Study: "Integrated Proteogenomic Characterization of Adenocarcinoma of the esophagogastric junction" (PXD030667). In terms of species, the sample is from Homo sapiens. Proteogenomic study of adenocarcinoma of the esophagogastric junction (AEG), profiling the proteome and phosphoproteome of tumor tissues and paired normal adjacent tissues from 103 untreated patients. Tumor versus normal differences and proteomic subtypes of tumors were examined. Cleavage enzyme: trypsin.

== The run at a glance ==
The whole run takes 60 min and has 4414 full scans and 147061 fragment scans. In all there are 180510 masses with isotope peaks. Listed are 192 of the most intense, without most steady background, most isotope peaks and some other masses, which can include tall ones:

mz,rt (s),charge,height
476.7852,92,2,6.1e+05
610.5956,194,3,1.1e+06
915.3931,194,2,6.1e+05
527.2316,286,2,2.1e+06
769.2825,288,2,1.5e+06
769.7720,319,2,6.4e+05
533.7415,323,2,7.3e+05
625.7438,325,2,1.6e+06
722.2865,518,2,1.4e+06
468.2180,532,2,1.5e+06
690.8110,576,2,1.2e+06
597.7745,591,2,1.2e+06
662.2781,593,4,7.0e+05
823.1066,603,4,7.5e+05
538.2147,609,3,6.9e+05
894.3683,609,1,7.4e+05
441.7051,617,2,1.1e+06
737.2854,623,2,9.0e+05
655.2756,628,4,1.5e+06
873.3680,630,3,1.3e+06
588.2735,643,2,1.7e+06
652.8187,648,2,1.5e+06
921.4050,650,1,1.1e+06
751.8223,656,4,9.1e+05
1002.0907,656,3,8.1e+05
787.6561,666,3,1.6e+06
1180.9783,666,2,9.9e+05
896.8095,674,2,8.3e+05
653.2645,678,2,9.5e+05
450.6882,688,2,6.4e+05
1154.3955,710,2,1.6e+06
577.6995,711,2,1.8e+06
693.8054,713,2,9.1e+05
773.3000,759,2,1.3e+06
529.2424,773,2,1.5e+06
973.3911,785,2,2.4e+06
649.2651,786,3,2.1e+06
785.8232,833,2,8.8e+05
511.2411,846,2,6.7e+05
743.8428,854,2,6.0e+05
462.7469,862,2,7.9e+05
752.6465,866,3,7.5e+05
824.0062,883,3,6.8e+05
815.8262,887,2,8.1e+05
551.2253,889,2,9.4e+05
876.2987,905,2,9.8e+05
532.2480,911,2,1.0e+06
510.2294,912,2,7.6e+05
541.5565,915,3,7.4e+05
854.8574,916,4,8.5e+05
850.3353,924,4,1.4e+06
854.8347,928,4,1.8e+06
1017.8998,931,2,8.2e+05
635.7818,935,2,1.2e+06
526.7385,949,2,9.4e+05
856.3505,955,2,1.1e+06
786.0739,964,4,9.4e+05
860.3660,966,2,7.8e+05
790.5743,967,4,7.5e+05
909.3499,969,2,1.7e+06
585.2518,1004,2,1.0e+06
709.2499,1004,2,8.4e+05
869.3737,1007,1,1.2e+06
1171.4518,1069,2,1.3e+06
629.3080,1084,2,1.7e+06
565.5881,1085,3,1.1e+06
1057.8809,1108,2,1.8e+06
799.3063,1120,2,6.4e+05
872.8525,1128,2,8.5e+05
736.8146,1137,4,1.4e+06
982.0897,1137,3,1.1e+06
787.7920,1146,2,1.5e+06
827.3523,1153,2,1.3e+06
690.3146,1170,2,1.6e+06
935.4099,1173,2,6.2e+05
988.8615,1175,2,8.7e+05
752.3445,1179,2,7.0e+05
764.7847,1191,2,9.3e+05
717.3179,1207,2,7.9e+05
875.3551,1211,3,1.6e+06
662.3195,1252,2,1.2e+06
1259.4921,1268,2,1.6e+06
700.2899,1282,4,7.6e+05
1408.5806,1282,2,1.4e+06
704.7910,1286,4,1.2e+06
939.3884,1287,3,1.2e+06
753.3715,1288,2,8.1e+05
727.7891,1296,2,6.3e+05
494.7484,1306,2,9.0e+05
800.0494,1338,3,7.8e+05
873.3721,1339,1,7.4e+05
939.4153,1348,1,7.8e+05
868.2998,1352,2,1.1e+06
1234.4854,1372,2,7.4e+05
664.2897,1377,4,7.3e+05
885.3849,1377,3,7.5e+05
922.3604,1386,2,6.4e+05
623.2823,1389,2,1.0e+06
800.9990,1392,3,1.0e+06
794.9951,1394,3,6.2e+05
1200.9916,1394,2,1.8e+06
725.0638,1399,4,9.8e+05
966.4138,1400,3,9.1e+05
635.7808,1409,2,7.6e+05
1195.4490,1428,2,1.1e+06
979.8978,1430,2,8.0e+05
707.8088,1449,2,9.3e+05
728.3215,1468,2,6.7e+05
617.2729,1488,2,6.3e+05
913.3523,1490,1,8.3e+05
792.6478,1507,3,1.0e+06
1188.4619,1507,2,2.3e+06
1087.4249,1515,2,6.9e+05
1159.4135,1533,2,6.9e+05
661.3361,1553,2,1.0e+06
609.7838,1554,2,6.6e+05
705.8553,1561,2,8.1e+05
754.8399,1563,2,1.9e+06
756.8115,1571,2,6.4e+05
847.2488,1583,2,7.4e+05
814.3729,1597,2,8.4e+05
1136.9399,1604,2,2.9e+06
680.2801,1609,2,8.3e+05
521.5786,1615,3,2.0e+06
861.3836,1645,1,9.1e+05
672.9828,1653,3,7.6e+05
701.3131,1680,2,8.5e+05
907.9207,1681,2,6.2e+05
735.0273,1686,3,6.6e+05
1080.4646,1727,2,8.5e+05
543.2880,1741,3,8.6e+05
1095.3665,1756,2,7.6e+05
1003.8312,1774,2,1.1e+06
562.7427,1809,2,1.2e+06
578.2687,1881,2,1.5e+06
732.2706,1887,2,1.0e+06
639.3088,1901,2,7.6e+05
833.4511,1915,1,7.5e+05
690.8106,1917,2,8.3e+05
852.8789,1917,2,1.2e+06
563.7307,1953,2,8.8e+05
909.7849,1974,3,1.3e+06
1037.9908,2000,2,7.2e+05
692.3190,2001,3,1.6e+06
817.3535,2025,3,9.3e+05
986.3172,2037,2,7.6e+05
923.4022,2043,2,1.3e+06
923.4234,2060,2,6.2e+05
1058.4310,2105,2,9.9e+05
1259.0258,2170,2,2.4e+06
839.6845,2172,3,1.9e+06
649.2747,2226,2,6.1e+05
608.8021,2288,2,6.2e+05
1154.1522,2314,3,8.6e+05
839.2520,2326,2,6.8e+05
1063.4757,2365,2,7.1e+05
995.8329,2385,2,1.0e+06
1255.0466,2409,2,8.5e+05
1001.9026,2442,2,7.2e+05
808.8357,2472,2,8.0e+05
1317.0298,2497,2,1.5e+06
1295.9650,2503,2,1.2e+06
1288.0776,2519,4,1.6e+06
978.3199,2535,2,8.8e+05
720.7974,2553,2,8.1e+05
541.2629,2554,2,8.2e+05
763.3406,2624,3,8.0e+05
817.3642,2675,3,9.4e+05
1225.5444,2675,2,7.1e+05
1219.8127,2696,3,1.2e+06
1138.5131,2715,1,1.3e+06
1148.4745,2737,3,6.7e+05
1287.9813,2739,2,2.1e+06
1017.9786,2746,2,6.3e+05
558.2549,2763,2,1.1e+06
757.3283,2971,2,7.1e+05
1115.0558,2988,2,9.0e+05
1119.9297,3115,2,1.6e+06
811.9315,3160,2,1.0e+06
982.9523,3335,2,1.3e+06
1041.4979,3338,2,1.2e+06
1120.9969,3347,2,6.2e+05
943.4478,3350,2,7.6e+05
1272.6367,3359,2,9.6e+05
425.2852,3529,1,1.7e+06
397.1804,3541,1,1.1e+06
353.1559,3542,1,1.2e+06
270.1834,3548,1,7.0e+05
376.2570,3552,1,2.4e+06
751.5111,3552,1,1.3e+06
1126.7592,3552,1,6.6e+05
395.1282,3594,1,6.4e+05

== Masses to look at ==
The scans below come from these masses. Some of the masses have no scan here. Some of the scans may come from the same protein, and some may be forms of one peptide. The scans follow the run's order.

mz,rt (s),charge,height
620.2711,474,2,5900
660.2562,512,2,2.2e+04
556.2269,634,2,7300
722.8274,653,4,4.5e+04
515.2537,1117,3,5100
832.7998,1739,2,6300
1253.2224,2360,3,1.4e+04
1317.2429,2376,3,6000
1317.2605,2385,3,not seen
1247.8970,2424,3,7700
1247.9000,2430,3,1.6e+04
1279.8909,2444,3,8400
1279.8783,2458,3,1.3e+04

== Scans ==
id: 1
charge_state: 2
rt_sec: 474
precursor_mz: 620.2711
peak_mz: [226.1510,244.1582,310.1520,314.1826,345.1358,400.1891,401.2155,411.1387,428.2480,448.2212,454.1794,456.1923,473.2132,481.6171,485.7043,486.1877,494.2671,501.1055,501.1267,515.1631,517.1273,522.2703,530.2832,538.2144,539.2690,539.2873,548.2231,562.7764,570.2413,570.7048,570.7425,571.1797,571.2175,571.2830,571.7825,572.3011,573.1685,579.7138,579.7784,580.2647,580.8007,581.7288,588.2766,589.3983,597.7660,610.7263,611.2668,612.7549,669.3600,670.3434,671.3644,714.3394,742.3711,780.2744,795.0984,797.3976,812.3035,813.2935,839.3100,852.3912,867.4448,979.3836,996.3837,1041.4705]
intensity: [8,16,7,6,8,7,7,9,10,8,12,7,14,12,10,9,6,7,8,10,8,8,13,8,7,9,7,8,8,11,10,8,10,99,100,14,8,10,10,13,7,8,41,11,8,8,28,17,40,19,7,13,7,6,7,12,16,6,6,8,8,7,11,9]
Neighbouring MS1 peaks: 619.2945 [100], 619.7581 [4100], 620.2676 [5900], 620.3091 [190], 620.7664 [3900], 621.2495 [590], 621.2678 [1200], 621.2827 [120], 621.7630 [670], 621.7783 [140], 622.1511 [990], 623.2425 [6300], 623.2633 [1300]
ID: KM[+15.9949]S[+79.9663]QPGSPSPK
Confidence in the match: 90%
Source protein: Chromodomain-helicase-DNA-binding protein 4 (CHD4, Q14839)
Matched peaks: 428.2480 [y(4)]; 572.3011 [y(6)]; 669.3600 [y(7)]; 812.3035 [b(7)]; 996.3837 [b(9)]; 473.2132 [b(4)-H3PO4]; 538.2144 [b(10)-H2O 2+]; 571.2830 [precursor-H3PO4 2+]; 588.2766 [precursor-CH4SO 2+]; 611.2668 [precursor-H2O 2+]; 571.7825 [precursor-H3PO4 2+ iso1]

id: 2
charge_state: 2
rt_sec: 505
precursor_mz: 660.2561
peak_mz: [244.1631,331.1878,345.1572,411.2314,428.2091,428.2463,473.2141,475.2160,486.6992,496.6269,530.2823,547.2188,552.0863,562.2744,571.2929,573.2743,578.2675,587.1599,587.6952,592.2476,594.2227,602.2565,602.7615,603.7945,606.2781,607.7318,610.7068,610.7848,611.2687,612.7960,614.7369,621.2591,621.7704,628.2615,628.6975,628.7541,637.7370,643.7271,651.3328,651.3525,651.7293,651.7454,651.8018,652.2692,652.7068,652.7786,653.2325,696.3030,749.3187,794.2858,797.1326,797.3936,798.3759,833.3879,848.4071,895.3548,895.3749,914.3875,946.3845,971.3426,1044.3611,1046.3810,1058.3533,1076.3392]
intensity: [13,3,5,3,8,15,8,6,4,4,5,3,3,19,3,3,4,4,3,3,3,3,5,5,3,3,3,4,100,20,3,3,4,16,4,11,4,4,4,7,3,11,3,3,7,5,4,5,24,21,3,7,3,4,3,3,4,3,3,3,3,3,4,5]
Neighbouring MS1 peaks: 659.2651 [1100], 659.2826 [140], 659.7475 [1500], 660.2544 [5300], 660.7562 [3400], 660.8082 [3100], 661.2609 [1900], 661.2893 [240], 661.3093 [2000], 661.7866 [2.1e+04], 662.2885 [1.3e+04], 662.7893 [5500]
Relative to scan 1, the neutral mass is about 79.97 Da heavier. Shared peaks include scan 1's y(4). Moved by the same mass: scan 1's b(9) to 1076.3392, y(6) to 652.2692, y(7) to 749.3187.
ID: KM[+15.9949]S[+79.9663]QPGS[+79.9663]PSPK
Confidence in the match: 99%
Source protein: Chromodomain-helicase-DNA-binding protein 4 (CHD4, Q14839)
Matched peaks: 244.1631 [y(2)]; 331.1878 [y(3)]; 428.2463 [y(4)]; 652.2692 [y(6)]; 749.3187 [y(7)]; 1044.3611 [y(9)]; 1076.3392 [b(9)]; 651.3525 [y(7)-H3PO4]; 946.3845 [y(9)-H3PO4]; 547.2188 [y(10)-H3PO4 2+]; 587.6952 [y(10)-NH3 2+]; 345.1572 [b(3)-H3PO4]; 473.2141 [b(4)-H3PO4]; 794.2858 [b(7)-H3PO4]; 611.2687 [precursor-H3PO4 2+]; 651.7454 [precursor-NH3 2+]

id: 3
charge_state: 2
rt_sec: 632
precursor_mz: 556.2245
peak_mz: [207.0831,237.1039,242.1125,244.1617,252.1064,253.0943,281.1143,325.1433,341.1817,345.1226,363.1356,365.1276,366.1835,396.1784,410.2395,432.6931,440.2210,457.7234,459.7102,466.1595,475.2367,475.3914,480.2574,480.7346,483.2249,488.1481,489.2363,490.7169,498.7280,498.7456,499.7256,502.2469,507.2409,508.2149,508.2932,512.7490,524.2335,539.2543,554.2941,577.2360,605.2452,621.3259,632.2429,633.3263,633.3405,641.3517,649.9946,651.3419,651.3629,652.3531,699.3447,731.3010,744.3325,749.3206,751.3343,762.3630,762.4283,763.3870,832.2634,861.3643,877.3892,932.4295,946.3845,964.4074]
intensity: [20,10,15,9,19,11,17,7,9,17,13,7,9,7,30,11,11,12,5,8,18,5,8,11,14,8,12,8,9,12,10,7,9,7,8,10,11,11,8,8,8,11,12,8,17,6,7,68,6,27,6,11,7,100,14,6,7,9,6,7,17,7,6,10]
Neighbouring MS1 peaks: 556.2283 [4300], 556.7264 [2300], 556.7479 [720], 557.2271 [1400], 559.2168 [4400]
ID: M[+15.9949]SQPGSPS[+79.9663]PK
Confidence in the match: 95%
Source protein: Chromodomain-helicase-DNA-binding protein 4 (CHD4, Q14839)
Matched peaks: 244.1617 [y(2)]; 508.2149 [y(4)]; 749.3206 [y(7)]; 877.3892 [y(8)]; 964.4074 [y(9)]; 363.1356 [b(3)]; 410.2395 [y(4)-H3PO4]; 577.2360 [y(5)-H2O]; 554.2941 [y(6)-H3PO4]; 651.3419 [y(7)-H3PO4]; 731.3010 [y(7)-H2O]; 946.3845 [y(9)-H2O]; 345.1226 [b(3)-H2O]; 207.0831 [a(2)]; 507.2409 [precursor-H3PO4 2+]; 242.1125 [internal PGS]

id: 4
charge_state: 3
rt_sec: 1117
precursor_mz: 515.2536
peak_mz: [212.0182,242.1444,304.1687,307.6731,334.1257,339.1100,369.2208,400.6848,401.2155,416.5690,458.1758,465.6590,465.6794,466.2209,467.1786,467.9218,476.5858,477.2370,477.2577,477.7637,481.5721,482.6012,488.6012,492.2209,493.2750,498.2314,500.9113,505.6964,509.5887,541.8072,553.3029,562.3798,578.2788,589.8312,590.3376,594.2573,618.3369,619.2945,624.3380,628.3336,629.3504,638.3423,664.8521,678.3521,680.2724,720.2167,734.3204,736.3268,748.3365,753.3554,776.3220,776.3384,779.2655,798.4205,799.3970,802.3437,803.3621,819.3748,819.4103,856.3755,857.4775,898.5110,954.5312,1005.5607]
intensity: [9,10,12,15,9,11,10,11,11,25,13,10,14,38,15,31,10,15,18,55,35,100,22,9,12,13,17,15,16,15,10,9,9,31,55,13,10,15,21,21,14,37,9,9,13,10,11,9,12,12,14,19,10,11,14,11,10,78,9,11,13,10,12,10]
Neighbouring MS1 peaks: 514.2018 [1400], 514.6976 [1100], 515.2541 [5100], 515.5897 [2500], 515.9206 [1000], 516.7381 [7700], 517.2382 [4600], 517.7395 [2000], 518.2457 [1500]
ID: TPS[+79.9663]PKPLEGRPER
Confidence in the match: 50%
Alternatives: T[+79.9663]PSPKPLEGRPER - 5%
Source protein: Chromodomain-helicase-DNA-binding protein 4 (CHD4, Q14839), if the peptide is right
Matched peaks (best match): 401.2155 [y(3)]; 307.6731 [y(5) 2+]; 477.2577 [y(8) 2+]; 589.8312 [y(10) 2+]; 624.3380 [y(11)-H3PO4 2+]; 493.2750 [b(5)-H3PO4]; 590.3376 [b(6)-H3PO4]; 482.6012 [precursor-H3PO4 3+]; 509.5887 [precursor-NH3 3+]

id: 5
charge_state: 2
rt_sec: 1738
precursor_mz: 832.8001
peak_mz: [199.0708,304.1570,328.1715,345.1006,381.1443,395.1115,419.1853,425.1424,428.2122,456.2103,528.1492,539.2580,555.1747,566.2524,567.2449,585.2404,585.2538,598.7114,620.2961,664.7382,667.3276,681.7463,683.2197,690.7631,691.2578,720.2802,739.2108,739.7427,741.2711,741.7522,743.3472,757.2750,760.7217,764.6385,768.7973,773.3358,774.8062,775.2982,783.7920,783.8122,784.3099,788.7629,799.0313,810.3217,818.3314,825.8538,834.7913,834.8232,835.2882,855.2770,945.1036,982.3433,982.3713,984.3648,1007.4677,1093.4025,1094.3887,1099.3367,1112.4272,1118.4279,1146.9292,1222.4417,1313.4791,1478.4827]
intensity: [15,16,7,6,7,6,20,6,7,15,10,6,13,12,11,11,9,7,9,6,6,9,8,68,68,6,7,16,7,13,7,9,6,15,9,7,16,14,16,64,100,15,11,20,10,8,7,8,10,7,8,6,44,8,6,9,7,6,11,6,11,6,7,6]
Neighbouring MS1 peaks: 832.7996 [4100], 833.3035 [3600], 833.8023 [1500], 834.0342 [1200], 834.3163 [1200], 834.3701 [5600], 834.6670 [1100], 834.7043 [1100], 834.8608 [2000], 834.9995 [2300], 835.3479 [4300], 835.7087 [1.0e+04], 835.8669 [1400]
ID: SVAS[+79.9663]EEGDEDFDER
Confidence in the match: 99%
Source protein: Chromodomain-helicase-DNA-binding protein 4 (CHD4, Q14839)
Matched peaks: 304.1570 [y(2)]; 419.1853 [y(3)]; 566.2524 [y(4)]; 810.3217 [y(6)]; 982.3713 [y(8)]; 1478.4827 [y(12)]; 739.7427 [y(12) 2+]; 425.1424 [b(4)]; 683.2197 [b(6)]; 855.2770 [b(8)]; 1099.3367 [b(10)]; 1093.4025 [y(9)-H2O]; 1094.3887 [y(9)-NH3]; 1222.4417 [y(10)-H2O]; 690.7631 [y(12)-H3PO4 2+]; 456.2103 [b(5)-H3PO4]; 585.2538 [b(6)-H3PO4]; 783.8122 [precursor-H3PO4 2+]; 784.3099 [precursor-H3PO4 2+ iso1]

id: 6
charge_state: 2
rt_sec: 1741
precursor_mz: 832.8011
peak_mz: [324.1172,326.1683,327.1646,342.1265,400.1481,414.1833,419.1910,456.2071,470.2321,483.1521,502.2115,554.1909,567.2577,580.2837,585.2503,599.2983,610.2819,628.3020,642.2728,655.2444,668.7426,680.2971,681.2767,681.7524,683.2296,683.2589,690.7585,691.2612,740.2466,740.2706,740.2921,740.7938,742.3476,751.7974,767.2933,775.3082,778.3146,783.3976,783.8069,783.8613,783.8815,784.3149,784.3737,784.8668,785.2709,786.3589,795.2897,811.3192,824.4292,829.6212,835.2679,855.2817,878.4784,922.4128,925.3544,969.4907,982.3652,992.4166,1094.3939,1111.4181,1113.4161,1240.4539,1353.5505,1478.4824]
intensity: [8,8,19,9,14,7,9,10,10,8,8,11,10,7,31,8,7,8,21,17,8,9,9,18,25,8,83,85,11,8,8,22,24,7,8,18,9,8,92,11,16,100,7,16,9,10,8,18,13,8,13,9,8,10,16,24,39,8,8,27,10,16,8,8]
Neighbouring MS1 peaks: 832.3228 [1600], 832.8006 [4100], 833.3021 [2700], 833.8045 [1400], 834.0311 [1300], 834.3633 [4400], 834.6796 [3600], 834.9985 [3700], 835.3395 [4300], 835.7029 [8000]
Same precursor as scan 5 and at about the same time. The peaks in common include scan 5's b(6), b(8), y(3), y(8) and y(12).
ID: SVAS[+79.9663]EEGDEDFDER
Confidence in the match: 95%
Source protein: Chromodomain-helicase-DNA-binding protein 4 (CHD4, Q14839)
Matched peaks: 419.1910 [y(3)]; 681.2767 [y(5)]; 925.3544 [y(7)]; 982.3652 [y(8)]; 1111.4181 [y(9)]; 1240.4539 [y(10)]; 1478.4824 [y(12)]; 554.1909 [b(5)]; 683.2296 [b(6)]; 740.2466 [b(7)]; 855.2817 [b(8)]; 1094.3939 [y(9)-NH3]; 655.2444 [y(11)-H3PO4 2+]; 690.7585 [y(12)-H3PO4 2+]; 740.2921 [y(13)-H3PO4 2+]; 327.1646 [b(4)-H3PO4]; 456.2071 [b(5)-H3PO4]; 585.2503 [b(6)-H3PO4]; 642.2728 [b(7)-H3PO4]; 783.8069 [precursor-H3PO4 2+]; 691.2612 [y(12)-H3PO4 2+ iso1]; 784.3149 [precursor-H3PO4 2+ iso1]

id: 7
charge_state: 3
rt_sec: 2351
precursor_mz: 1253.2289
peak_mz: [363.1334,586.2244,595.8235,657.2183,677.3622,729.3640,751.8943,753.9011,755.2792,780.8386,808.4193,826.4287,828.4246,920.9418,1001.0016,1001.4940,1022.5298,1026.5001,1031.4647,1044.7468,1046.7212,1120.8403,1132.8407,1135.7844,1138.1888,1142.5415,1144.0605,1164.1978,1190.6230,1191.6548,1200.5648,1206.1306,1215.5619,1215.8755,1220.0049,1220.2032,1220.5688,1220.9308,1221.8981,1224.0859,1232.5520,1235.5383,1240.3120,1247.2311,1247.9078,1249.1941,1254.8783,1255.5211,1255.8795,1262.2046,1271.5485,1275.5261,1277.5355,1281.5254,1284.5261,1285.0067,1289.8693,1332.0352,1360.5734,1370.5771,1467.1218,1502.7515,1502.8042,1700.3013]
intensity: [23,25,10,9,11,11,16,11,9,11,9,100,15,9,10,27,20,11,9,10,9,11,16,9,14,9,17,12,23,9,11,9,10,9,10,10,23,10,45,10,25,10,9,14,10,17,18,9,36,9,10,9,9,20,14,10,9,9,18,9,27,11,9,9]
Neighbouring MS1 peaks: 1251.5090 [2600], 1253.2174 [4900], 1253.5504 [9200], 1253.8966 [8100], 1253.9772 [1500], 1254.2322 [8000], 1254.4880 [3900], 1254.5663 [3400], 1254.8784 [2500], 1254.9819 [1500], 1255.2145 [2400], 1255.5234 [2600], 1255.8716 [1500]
ID: M[+15.9949]SQPGS[+79.9663]PS[+79.9663]PKTPTPSTPGDTQPNTPAPVPPAEDGIK
Confidence in the match: 10%
Alternatives: M[+15.9949]SQPGS[+79.9663]PSPKTPT[+79.9663]PSTPGDTQPNTPAPVPPAEDGIK - 10%; M[+15.9949]SQPGS[+79.9663]PSPKT[+79.9663]PTPSTPGDTQPNTPAPVPPAEDGIK - 10%; M[+15.9949]SQPGS[+79.9663]PSPKTPTPST[+79.9663]PGDTQPNTPAPVPPAEDGIK - 5%
Source protein: Chromodomain-helicase-DNA-binding protein 4 (CHD4, Q14839), if the peptide is right
Matched peaks (best match): 729.3640 [y(7)]; 826.4287 [y(8)]; 1190.6230 [y(12)]; 595.8235 [y(12) 2+]; 1502.8042 [y(15)]; 751.8943 [y(15) 2+]; 1001.0016 [y(20) 2+]; 363.1334 [b(3)]; 1284.5261 [b(24) 2+]; 808.4193 [y(8)-H2O]; 586.2244 [b(6)-H3PO4]; 1235.5383 [b(24)-H3PO4 2+]; 1275.5261 [b(24)-H2O 2+]; 1220.5688 [precursor-H3PO4 3+]; 1247.2311 [precursor-H2O 3+]

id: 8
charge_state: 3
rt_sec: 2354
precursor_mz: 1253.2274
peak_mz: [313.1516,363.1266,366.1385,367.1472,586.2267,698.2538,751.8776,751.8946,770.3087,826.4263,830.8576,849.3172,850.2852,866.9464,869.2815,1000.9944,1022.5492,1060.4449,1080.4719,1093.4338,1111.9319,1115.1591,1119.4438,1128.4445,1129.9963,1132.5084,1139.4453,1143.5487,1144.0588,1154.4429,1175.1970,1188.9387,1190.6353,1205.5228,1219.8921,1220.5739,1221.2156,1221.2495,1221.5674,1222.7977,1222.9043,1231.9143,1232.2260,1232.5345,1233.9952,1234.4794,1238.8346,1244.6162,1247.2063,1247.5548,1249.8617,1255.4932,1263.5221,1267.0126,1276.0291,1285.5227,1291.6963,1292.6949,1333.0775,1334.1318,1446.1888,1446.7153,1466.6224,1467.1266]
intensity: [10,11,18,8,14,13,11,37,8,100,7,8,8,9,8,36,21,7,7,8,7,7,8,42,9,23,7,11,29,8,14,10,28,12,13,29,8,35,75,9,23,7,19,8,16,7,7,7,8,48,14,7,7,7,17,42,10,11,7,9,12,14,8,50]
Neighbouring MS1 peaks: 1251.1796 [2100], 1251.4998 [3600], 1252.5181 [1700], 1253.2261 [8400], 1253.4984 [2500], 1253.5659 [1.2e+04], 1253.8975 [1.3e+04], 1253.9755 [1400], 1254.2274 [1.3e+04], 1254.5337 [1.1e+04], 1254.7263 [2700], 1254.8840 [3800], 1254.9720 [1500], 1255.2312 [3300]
ID: M[+15.9949]SQPGS[+79.9663]PSPKTPT[+79.9663]PSTPGDTQPNTPAPVPPAEDGIK
Confidence in the match: 20%
Alternatives: M[+15.9949]SQPGS[+79.9663]PSPKT[+79.9663]PTPSTPGDTQPNTPAPVPPAEDGIK - 20%; M[+15.9949]SQPGSPS[+79.9663]PKTPT[+79.9663]PSTPGDTQPNTPAPVPPAEDGIK - 5%; M[+15.9949]SQPGSPS[+79.9663]PKT[+79.9663]PTPSTPGDTQPNTPAPVPPAEDGIK - 5%
Source protein: Chromodomain-helicase-DNA-binding protein 4 (CHD4, Q14839), if the peptide is right
Matched peaks (best match): 826.4263 [y(8)]; 1022.5492 [y(10)]; 1190.6353 [y(12)]; 1291.6963 [y(13)]; 751.8946 [y(15) 2+]; 1000.9944 [y(20) 2+]; 1143.5487 [y(23) 2+]; 1132.5084 [y(33) 3+]; 1175.1970 [y(34) 3+]; 363.1266 [b(3)]; 1093.4338 [b(10)]; 1128.4445 [b(21) 2+]; 1233.9952 [b(23) 2+]; 1466.6224 [b(28) 2+]; 586.2267 [b(6)-H3PO4]; 770.3087 [b(8)-H3PO4]; 850.2852 [b(8)-H2O]; 1119.4438 [b(21)-H2O 2+]; 1220.5739 [precursor-H3PO4 3+]; 1247.2063 [precursor-H2O 3+]; 1247.5548 [precursor-NH3 3+]; 313.1516 [internal SQP]; 1144.0588 [y(23) 2+ iso1]; 1292.6949 [y(13) iso1]

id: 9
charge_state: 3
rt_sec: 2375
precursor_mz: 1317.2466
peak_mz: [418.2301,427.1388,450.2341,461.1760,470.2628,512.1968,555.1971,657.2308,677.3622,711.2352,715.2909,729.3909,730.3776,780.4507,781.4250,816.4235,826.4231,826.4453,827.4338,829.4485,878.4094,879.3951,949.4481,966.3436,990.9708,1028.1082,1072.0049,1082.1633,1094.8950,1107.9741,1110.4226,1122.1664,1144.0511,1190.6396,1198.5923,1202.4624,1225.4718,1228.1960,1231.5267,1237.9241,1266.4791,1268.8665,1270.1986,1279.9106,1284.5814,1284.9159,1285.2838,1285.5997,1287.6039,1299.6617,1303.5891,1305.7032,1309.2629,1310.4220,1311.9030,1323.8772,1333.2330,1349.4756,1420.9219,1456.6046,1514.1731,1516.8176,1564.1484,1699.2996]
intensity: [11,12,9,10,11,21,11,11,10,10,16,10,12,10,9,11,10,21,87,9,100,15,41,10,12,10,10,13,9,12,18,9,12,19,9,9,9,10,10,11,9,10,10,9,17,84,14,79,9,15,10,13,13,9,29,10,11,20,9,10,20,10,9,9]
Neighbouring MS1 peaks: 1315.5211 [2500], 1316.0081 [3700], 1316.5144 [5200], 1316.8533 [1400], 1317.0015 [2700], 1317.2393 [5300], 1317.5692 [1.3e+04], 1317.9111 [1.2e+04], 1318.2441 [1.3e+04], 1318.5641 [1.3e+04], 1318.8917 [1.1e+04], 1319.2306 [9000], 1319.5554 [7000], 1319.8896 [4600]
ID: not identified

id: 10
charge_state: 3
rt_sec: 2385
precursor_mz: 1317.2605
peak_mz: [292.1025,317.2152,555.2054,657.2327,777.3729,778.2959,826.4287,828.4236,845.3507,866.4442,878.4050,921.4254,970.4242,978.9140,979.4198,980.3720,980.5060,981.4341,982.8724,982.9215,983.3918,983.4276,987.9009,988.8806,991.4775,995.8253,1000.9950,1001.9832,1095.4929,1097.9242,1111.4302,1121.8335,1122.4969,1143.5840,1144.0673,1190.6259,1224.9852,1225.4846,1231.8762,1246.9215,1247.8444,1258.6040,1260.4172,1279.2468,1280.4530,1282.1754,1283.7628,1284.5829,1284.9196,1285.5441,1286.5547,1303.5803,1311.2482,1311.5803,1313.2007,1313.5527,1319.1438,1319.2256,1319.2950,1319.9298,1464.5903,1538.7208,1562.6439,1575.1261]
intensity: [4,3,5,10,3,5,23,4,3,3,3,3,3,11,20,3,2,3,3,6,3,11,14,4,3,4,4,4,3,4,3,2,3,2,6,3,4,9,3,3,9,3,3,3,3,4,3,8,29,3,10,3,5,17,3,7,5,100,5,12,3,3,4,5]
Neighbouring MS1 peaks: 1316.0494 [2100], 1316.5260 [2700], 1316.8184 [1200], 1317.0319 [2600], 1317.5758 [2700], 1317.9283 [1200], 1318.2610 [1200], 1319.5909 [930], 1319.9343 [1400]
ID: KMS[+79.9663]QPGS[+79.9663]PS[+79.9663]PKTPTPSTPGDTQPNTPAPVPPAEDGIK
Confidence in the match: 10%
Alternatives: KMS[+79.9663]QPGS[+79.9663]PSPKT[+79.9663]PTPSTPGDTQPNTPAPVPPAEDGIK - 10%; KMS[+79.9663]QPGS[+79.9663]PSPKTPT[+79.9663]PSTPGDTQPNTPAPVPPAEDGIK - 5%; KMS[+79.9663]QPGS[+79.9663]PSPKTPTPST[+79.9663]PGDTQPNTPAPVPPAEDGIK - 5%
Source protein: Chromodomain-helicase-DNA-binding protein 4 (CHD4, Q14839), if the peptide is right
Matched peaks (best match): 317.2152 [y(3)]; 826.4287 [y(8)]; 1190.6259 [y(12)]; 866.4442 [y(17) 2+]; 1000.9950 [y(20) 2+]; 1143.5840 [y(23) 2+]; 555.2054 [b(4)]; 1464.5903 [b(27) 2+]; 1562.6439 [b(29) 2+]; 778.2959 [b(7)-H3PO4]; 1284.5829 [precursor-H3PO4 3+]; 1311.2482 [precursor-H2O 3+]; 1311.5803 [precursor-NH3 3+]; 1284.9196 [precursor-H3PO4 3+ iso1]

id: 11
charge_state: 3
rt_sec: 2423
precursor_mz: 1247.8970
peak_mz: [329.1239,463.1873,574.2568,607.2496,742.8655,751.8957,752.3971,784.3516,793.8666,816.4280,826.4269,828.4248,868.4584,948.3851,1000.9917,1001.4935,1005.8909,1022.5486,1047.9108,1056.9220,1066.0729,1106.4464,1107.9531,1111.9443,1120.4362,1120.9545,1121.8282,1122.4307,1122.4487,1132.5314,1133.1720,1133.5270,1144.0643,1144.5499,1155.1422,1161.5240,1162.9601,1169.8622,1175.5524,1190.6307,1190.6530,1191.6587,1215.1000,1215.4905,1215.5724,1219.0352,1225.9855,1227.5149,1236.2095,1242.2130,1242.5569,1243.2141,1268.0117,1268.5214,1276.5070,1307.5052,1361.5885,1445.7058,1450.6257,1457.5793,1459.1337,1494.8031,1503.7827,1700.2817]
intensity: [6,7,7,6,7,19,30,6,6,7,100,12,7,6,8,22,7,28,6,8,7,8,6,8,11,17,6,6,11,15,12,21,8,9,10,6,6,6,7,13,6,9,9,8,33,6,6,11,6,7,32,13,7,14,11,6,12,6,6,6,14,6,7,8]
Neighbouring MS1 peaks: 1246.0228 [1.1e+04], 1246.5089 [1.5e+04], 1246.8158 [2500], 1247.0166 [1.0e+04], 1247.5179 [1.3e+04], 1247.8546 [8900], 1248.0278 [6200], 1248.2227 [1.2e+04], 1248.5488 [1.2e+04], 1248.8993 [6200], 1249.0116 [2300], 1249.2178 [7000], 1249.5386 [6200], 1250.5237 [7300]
ID: MSQPGS[+79.9663]PS[+79.9663]PKTPTPSTPGDTQPNTPAPVPPAEDGIK
Confidence in the match: 5%
Alternatives: MSQPGS[+79.9663]PSPKTPT[+79.9663]PSTPGDTQPNTPAPVPPAEDGIK - 5%; MSQPGS[+79.9663]PSPKT[+79.9663]PTPSTPGDTQPNTPAPVPPAEDGIK - 5%; MSQPGSPS[+79.9663]PKTPT[+79.9663]PSTPGDTQPNTPAPVPPAEDGIK - 5%
Source protein: Chromodomain-helicase-DNA-binding protein 4 (CHD4, Q14839), if the peptide is right
Matched peaks (best match): 826.4269 [y(8)]; 1022.5486 [y(10)]; 1190.6307 [y(12)]; 751.8957 [y(15) 2+]; 1000.9917 [y(20) 2+]; 948.3851 [b(18) 2+]; 1005.8909 [b(19) 2+]; 1120.4362 [b(21) 2+]; 1225.9855 [b(23) 2+]; 1276.5070 [b(24) 2+]; 329.1239 [b(3)-H2O]; 1047.9108 [b(20)-NH3 2+]; 1111.9443 [b(21)-NH3 2+]; 1227.5149 [b(24)-H3PO4 2+]; 1268.0117 [b(24)-NH3 2+]; 1242.2130 [precursor-NH3 3+]; 752.3971 [y(15) 2+ iso1]; 1268.5214 [b(24)-NH3 2+ iso1]

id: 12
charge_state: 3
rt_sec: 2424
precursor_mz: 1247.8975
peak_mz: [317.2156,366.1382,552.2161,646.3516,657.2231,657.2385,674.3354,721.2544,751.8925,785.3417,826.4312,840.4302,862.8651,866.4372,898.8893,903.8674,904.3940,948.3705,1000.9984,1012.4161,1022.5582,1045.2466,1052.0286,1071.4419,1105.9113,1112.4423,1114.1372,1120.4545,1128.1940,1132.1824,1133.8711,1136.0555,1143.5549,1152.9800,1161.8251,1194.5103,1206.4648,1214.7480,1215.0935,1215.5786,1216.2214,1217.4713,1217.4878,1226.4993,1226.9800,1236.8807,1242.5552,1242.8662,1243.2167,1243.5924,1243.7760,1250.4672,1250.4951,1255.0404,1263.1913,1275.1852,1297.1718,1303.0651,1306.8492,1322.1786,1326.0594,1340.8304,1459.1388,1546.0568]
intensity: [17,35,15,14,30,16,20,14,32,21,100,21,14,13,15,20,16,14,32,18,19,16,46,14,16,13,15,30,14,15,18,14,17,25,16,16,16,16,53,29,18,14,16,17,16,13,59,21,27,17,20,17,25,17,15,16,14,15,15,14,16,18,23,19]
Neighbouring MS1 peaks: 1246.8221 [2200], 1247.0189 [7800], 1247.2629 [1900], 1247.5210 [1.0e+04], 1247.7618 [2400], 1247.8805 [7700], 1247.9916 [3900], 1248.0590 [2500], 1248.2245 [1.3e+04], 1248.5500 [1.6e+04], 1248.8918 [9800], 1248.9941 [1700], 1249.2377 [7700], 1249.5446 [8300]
ID: MSQPGS[+79.9663]PS[+79.9663]PKTPTPSTPGDTQPNTPAPVPPAEDGIK
Confidence in the match: 20%
Alternatives: MSQPGS[+79.9663]PSPKT[+79.9663]PTPSTPGDTQPNTPAPVPPAEDGIK - 10%; MSQPGSPS[+79.9663]PKT[+79.9663]PTPSTPGDTQPNTPAPVPPAEDGIK - 10%; MSQPGS[+79.9663]PSPKTPT[+79.9663]PSTPGDTQPNTPAPVPPAEDGIK - 10%
Source protein: Chromodomain-helicase-DNA-binding protein 4 (CHD4, Q14839), if the peptide is right
Matched peaks (best match): 317.2156 [y(3)]; 826.4312 [y(8)]; 1022.5582 [y(10)]; 646.3516 [y(13) 2+]; 751.8925 [y(15) 2+]; 866.4372 [y(17) 2+]; 1000.9984 [y(20) 2+]; 1143.5549 [y(23) 2+]; 948.3705 [b(18) 2+]; 1120.4545 [b(21) 2+]; 1217.4878 [b(23)-NH3 2+]

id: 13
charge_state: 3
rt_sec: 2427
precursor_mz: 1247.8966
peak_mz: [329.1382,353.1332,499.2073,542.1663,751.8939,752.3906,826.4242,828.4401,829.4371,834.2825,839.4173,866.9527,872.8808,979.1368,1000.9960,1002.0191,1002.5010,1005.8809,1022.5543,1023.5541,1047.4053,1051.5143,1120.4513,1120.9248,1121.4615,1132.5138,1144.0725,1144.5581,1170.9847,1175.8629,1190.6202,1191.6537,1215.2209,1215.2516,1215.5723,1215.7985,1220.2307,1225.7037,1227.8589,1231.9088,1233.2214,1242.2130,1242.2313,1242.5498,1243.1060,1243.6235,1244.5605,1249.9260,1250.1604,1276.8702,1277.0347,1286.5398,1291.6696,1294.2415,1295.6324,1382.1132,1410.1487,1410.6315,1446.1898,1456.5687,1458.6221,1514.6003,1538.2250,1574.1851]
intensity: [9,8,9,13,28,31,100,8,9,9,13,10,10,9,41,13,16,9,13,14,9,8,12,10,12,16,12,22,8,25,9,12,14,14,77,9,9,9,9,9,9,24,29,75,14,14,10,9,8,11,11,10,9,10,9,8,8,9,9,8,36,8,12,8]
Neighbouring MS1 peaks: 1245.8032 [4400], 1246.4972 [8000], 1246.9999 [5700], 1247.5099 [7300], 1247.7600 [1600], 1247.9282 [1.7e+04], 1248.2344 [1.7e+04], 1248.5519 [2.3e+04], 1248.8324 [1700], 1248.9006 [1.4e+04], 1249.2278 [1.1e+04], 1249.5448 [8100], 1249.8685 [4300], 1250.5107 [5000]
ID: MSQPGS[+79.9663]PS[+79.9663]PKTPTPSTPGDTQPNTPAPVPPAEDGIK
Confidence in the match: 35%
Alternatives: MS[+79.9663]QPGSPS[+79.9663]PKTPTPSTPGDTQPNTPAPVPPAEDGIK - 10%; MS[+79.9663]QPGS[+79.9663]PSPKTPTPSTPGDTQPNTPAPVPPAEDGIK - 10%; MSQPGS[+79.9663]PSPKT[+79.9663]PTPSTPGDTQPNTPAPVPPAEDGIK - 10%
Source protein: Chromodomain-helicase-DNA-binding protein 4 (CHD4, Q14839), if the peptide is right
Matched peaks (best match): 826.4242 [y(8)]; 1022.5543 [y(10)]; 1190.6202 [y(12)]; 1291.6696 [y(13)]; 751.8939 [y(15) 2+]; 1000.9960 [y(20) 2+]; 1051.5143 [y(21) 2+]; 1132.5138 [y(33) 3+]; 1456.5687 [b(13)]; 1005.8809 [b(19) 2+]; 1120.4513 [b(21) 2+]; 1458.6221 [b(28) 2+]; 834.2825 [b(8)-H3PO4]; 1047.4053 [b(20)-H2O 2+]; 1215.2516 [precursor-H3PO4 3+]; 1242.2130 [precursor-NH3 3+]; 752.3906 [y(15) 2+ iso1]; 1023.5541 [y(10) iso1]; 1242.5498 [precursor-NH3 3+ iso1]

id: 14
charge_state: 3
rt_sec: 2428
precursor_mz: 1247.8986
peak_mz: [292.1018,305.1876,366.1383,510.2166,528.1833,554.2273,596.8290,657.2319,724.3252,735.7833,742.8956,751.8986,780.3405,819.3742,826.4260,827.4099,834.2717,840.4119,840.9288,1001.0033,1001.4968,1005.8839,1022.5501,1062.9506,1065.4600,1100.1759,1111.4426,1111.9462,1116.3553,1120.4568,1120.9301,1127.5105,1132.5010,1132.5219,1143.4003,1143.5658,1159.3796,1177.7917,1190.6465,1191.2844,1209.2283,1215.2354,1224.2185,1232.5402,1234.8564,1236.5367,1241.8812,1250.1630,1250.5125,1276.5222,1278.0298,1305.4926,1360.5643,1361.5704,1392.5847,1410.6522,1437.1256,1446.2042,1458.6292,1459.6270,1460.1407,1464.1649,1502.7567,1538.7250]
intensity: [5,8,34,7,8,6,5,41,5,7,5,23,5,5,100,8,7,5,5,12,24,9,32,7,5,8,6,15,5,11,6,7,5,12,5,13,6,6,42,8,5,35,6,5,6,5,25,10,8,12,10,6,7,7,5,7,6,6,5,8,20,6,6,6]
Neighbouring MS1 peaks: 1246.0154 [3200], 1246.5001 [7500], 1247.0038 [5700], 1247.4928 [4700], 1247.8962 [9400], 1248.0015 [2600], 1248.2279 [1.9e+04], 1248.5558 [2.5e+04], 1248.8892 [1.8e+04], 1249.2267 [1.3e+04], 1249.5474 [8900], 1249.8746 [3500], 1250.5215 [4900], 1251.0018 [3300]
ID: MSQPGS[+79.9663]PS[+79.9663]PKTPTPSTPGDTQPNTPAPVPPAEDGIK
Confidence in the match: 20%
Alternatives: MSQPGS[+79.9663]PSPKT[+79.9663]PTPSTPGDTQPNTPAPVPPAEDGIK - 5%; MSQPGSPS[+79.9663]PKT[+79.9663]PTPSTPGDTQPNTPAPVPPAEDGIK - 5%; MS[+79.9663]QPGSPS[+79.9663]PKTPTPSTPGDTQPNTPAPVPPAEDGIK - 5%
Source protein: Chromodomain-helicase-DNA-binding protein 4 (CHD4, Q14839), if the peptide is right
Matched peaks (best match): 826.4260 [y(8)]; 1022.5501 [y(10)]; 1190.6465 [y(12)]; 1502.7567 [y(15)]; 751.8986 [y(15) 2+]; 1001.0033 [y(20) 2+]; 1143.5658 [y(23) 2+]; 1132.5219 [y(33) 3+]; 1005.8839 [b(19) 2+]; 1120.4568 [b(21) 2+]; 1276.5222 [b(24) 2+]; 1360.5643 [b(26) 2+]; 1458.6292 [b(28) 2+]; 742.8956 [y(15)-H2O 2+]; 834.2717 [b(8)-H3PO4]; 1111.4426 [b(21)-H2O 2+]; 1111.9462 [b(21)-NH3 2+]; 1215.2354 [precursor-H3PO4 3+]; 1241.8812 [precursor-H2O 3+]; 510.2166 [internal PPAED]; 1001.4968 [y(20) 2+ iso1]

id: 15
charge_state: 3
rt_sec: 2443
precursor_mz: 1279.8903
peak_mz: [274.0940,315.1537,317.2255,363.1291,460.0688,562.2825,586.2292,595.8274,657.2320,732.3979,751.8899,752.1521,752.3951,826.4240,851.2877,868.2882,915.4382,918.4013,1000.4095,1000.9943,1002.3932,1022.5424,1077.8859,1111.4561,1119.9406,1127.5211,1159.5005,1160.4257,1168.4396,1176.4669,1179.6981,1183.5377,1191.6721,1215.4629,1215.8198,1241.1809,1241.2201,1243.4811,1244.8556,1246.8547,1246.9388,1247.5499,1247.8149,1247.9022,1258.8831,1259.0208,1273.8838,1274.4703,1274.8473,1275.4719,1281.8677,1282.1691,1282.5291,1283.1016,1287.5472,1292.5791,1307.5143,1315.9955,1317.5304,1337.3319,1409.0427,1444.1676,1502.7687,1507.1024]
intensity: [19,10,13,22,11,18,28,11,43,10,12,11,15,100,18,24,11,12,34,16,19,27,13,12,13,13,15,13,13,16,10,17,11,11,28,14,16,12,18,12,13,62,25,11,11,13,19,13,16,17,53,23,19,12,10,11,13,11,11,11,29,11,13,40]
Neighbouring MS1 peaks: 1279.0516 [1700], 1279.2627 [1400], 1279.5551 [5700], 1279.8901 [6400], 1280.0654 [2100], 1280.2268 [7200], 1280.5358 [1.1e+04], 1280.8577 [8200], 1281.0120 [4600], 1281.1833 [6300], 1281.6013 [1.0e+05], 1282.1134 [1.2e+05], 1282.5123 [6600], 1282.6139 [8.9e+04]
ID: M[+15.9949]SQPGS[+79.9663]PS[+79.9663]PKTPTPST[+79.9663]PGDTQPNTPAPVPPAEDGIK
Confidence in the match: 20%
Alternatives: M[+15.9949]SQPGS[+79.9663]PS[+79.9663]PKTPTPS[+79.9663]TPGDTQPNTPAPVPPAEDGIK - 15%; M[+15.9949]SQPGS[+79.9663]PSPKT[+79.9663]PTPST[+79.9663]PGDTQPNTPAPVPPAEDGIK - 10%; M[+15.9949]SQPGS[+79.9663]PS[+79.9663]PKTPT[+79.9663]PSTPGDTQPNTPAPVPPAEDGIK - 5%
Source protein: Chromodomain-helicase-DNA-binding protein 4 (CHD4, Q14839), if the peptide is right
Matched peaks (best match): 826.4240 [y(8)]; 1022.5424 [y(10)]; 595.8274 [y(12) 2+]; 1502.7687 [y(15)]; 751.8899 [y(15) 2+]; 1000.9943 [y(20) 2+]; 1183.5377 [y(23) 2+]; 363.1291 [b(3)]; 1168.4396 [b(21) 2+]; 915.4382 [y(18)-NH3 2+]; 586.2292 [b(6)-H3PO4]; 1176.4669 [b(11)-H3PO4]; 1315.9955 [b(24)-NH3 2+]; 1273.8838 [precursor-H2O 3+]; 752.3951 [y(15) 2+ iso1]

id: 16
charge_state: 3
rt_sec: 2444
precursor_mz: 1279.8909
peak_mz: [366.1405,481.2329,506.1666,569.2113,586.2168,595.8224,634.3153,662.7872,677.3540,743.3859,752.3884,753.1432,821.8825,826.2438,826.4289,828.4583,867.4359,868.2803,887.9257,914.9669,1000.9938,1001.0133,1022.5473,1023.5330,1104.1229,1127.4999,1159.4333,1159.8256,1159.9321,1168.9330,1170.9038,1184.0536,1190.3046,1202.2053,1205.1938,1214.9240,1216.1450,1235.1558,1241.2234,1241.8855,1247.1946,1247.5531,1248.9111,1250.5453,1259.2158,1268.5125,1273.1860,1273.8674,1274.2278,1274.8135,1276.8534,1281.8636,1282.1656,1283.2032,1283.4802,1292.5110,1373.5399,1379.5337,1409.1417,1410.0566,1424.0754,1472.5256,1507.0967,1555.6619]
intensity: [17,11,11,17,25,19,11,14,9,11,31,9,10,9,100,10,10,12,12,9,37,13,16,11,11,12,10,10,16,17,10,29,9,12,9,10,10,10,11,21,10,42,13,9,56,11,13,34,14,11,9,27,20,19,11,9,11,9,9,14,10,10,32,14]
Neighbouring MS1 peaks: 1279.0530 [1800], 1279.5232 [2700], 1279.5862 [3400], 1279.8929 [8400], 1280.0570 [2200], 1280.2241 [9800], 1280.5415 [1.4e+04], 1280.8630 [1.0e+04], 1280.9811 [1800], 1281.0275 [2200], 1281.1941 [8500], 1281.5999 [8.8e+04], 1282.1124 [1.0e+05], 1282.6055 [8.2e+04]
ID: none found

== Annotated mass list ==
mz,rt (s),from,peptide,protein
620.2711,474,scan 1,KM[+15.9949]S[+79.9663]QPGSPSPK,CHD4
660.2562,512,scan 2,KM[+15.9949]S[+79.9663]QPGS[+79.9663]PSPK,CHD4
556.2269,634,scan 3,M[+15.9949]SQPGSPS[+79.9663]PK,CHD4
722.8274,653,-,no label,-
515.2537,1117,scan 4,TPS[+79.9663]PKPLEGRPER (uncertain),"CHD4, if the peptide is right"
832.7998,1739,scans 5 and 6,SVAS[+79.9663]EEGDEDFDER,CHD4
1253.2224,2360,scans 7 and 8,M[+15.9949]SQPGS[+79.9663]PSPKTPT[+79.9663]PSTPGDTQPNTPAPVPPAEDGIK (only a guess),"CHD4, if the peptide is right"
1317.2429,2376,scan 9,no label,-
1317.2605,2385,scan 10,KMS[+79.9663]QPGS[+79.9663]PS[+79.9663]PKTPTPSTPGDTQPNTPAPVPPAEDGIK (only a guess),"CHD4, if the peptide is right"
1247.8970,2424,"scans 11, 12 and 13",MSQPGS[+79.9663]PS[+79.9663]PKTPTPSTPGDTQPNTPAPVPPAEDGIK (only a guess),"CHD4, if the peptide is right"
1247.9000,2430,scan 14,MSQPGS[+79.9663]PS[+79.9663]PKTPTPSTPGDTQPNTPAPVPPAEDGIK (only a guess),"CHD4, if the peptide is right"
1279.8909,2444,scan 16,no label,-
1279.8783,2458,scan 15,M[+15.9949]SQPGS[+79.9663]PS[+79.9663]PKTPTPST[+79.9663]PGDTQPNTPAPVPPAEDGIK (only a guess),"CHD4, if the peptide is right"

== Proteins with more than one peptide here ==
- Scans 1, 2, 3, 5 and 6: 3 peptides of Chromodomain-helicase-DNA-binding protein 4 (CHD4, Q14839). These scans cover residues 1367-1380 and 1529-1539 of its 1912 residues. Scans 4, 7, 8, 10, 11, 12, 13, 14 and 15 may belong here too.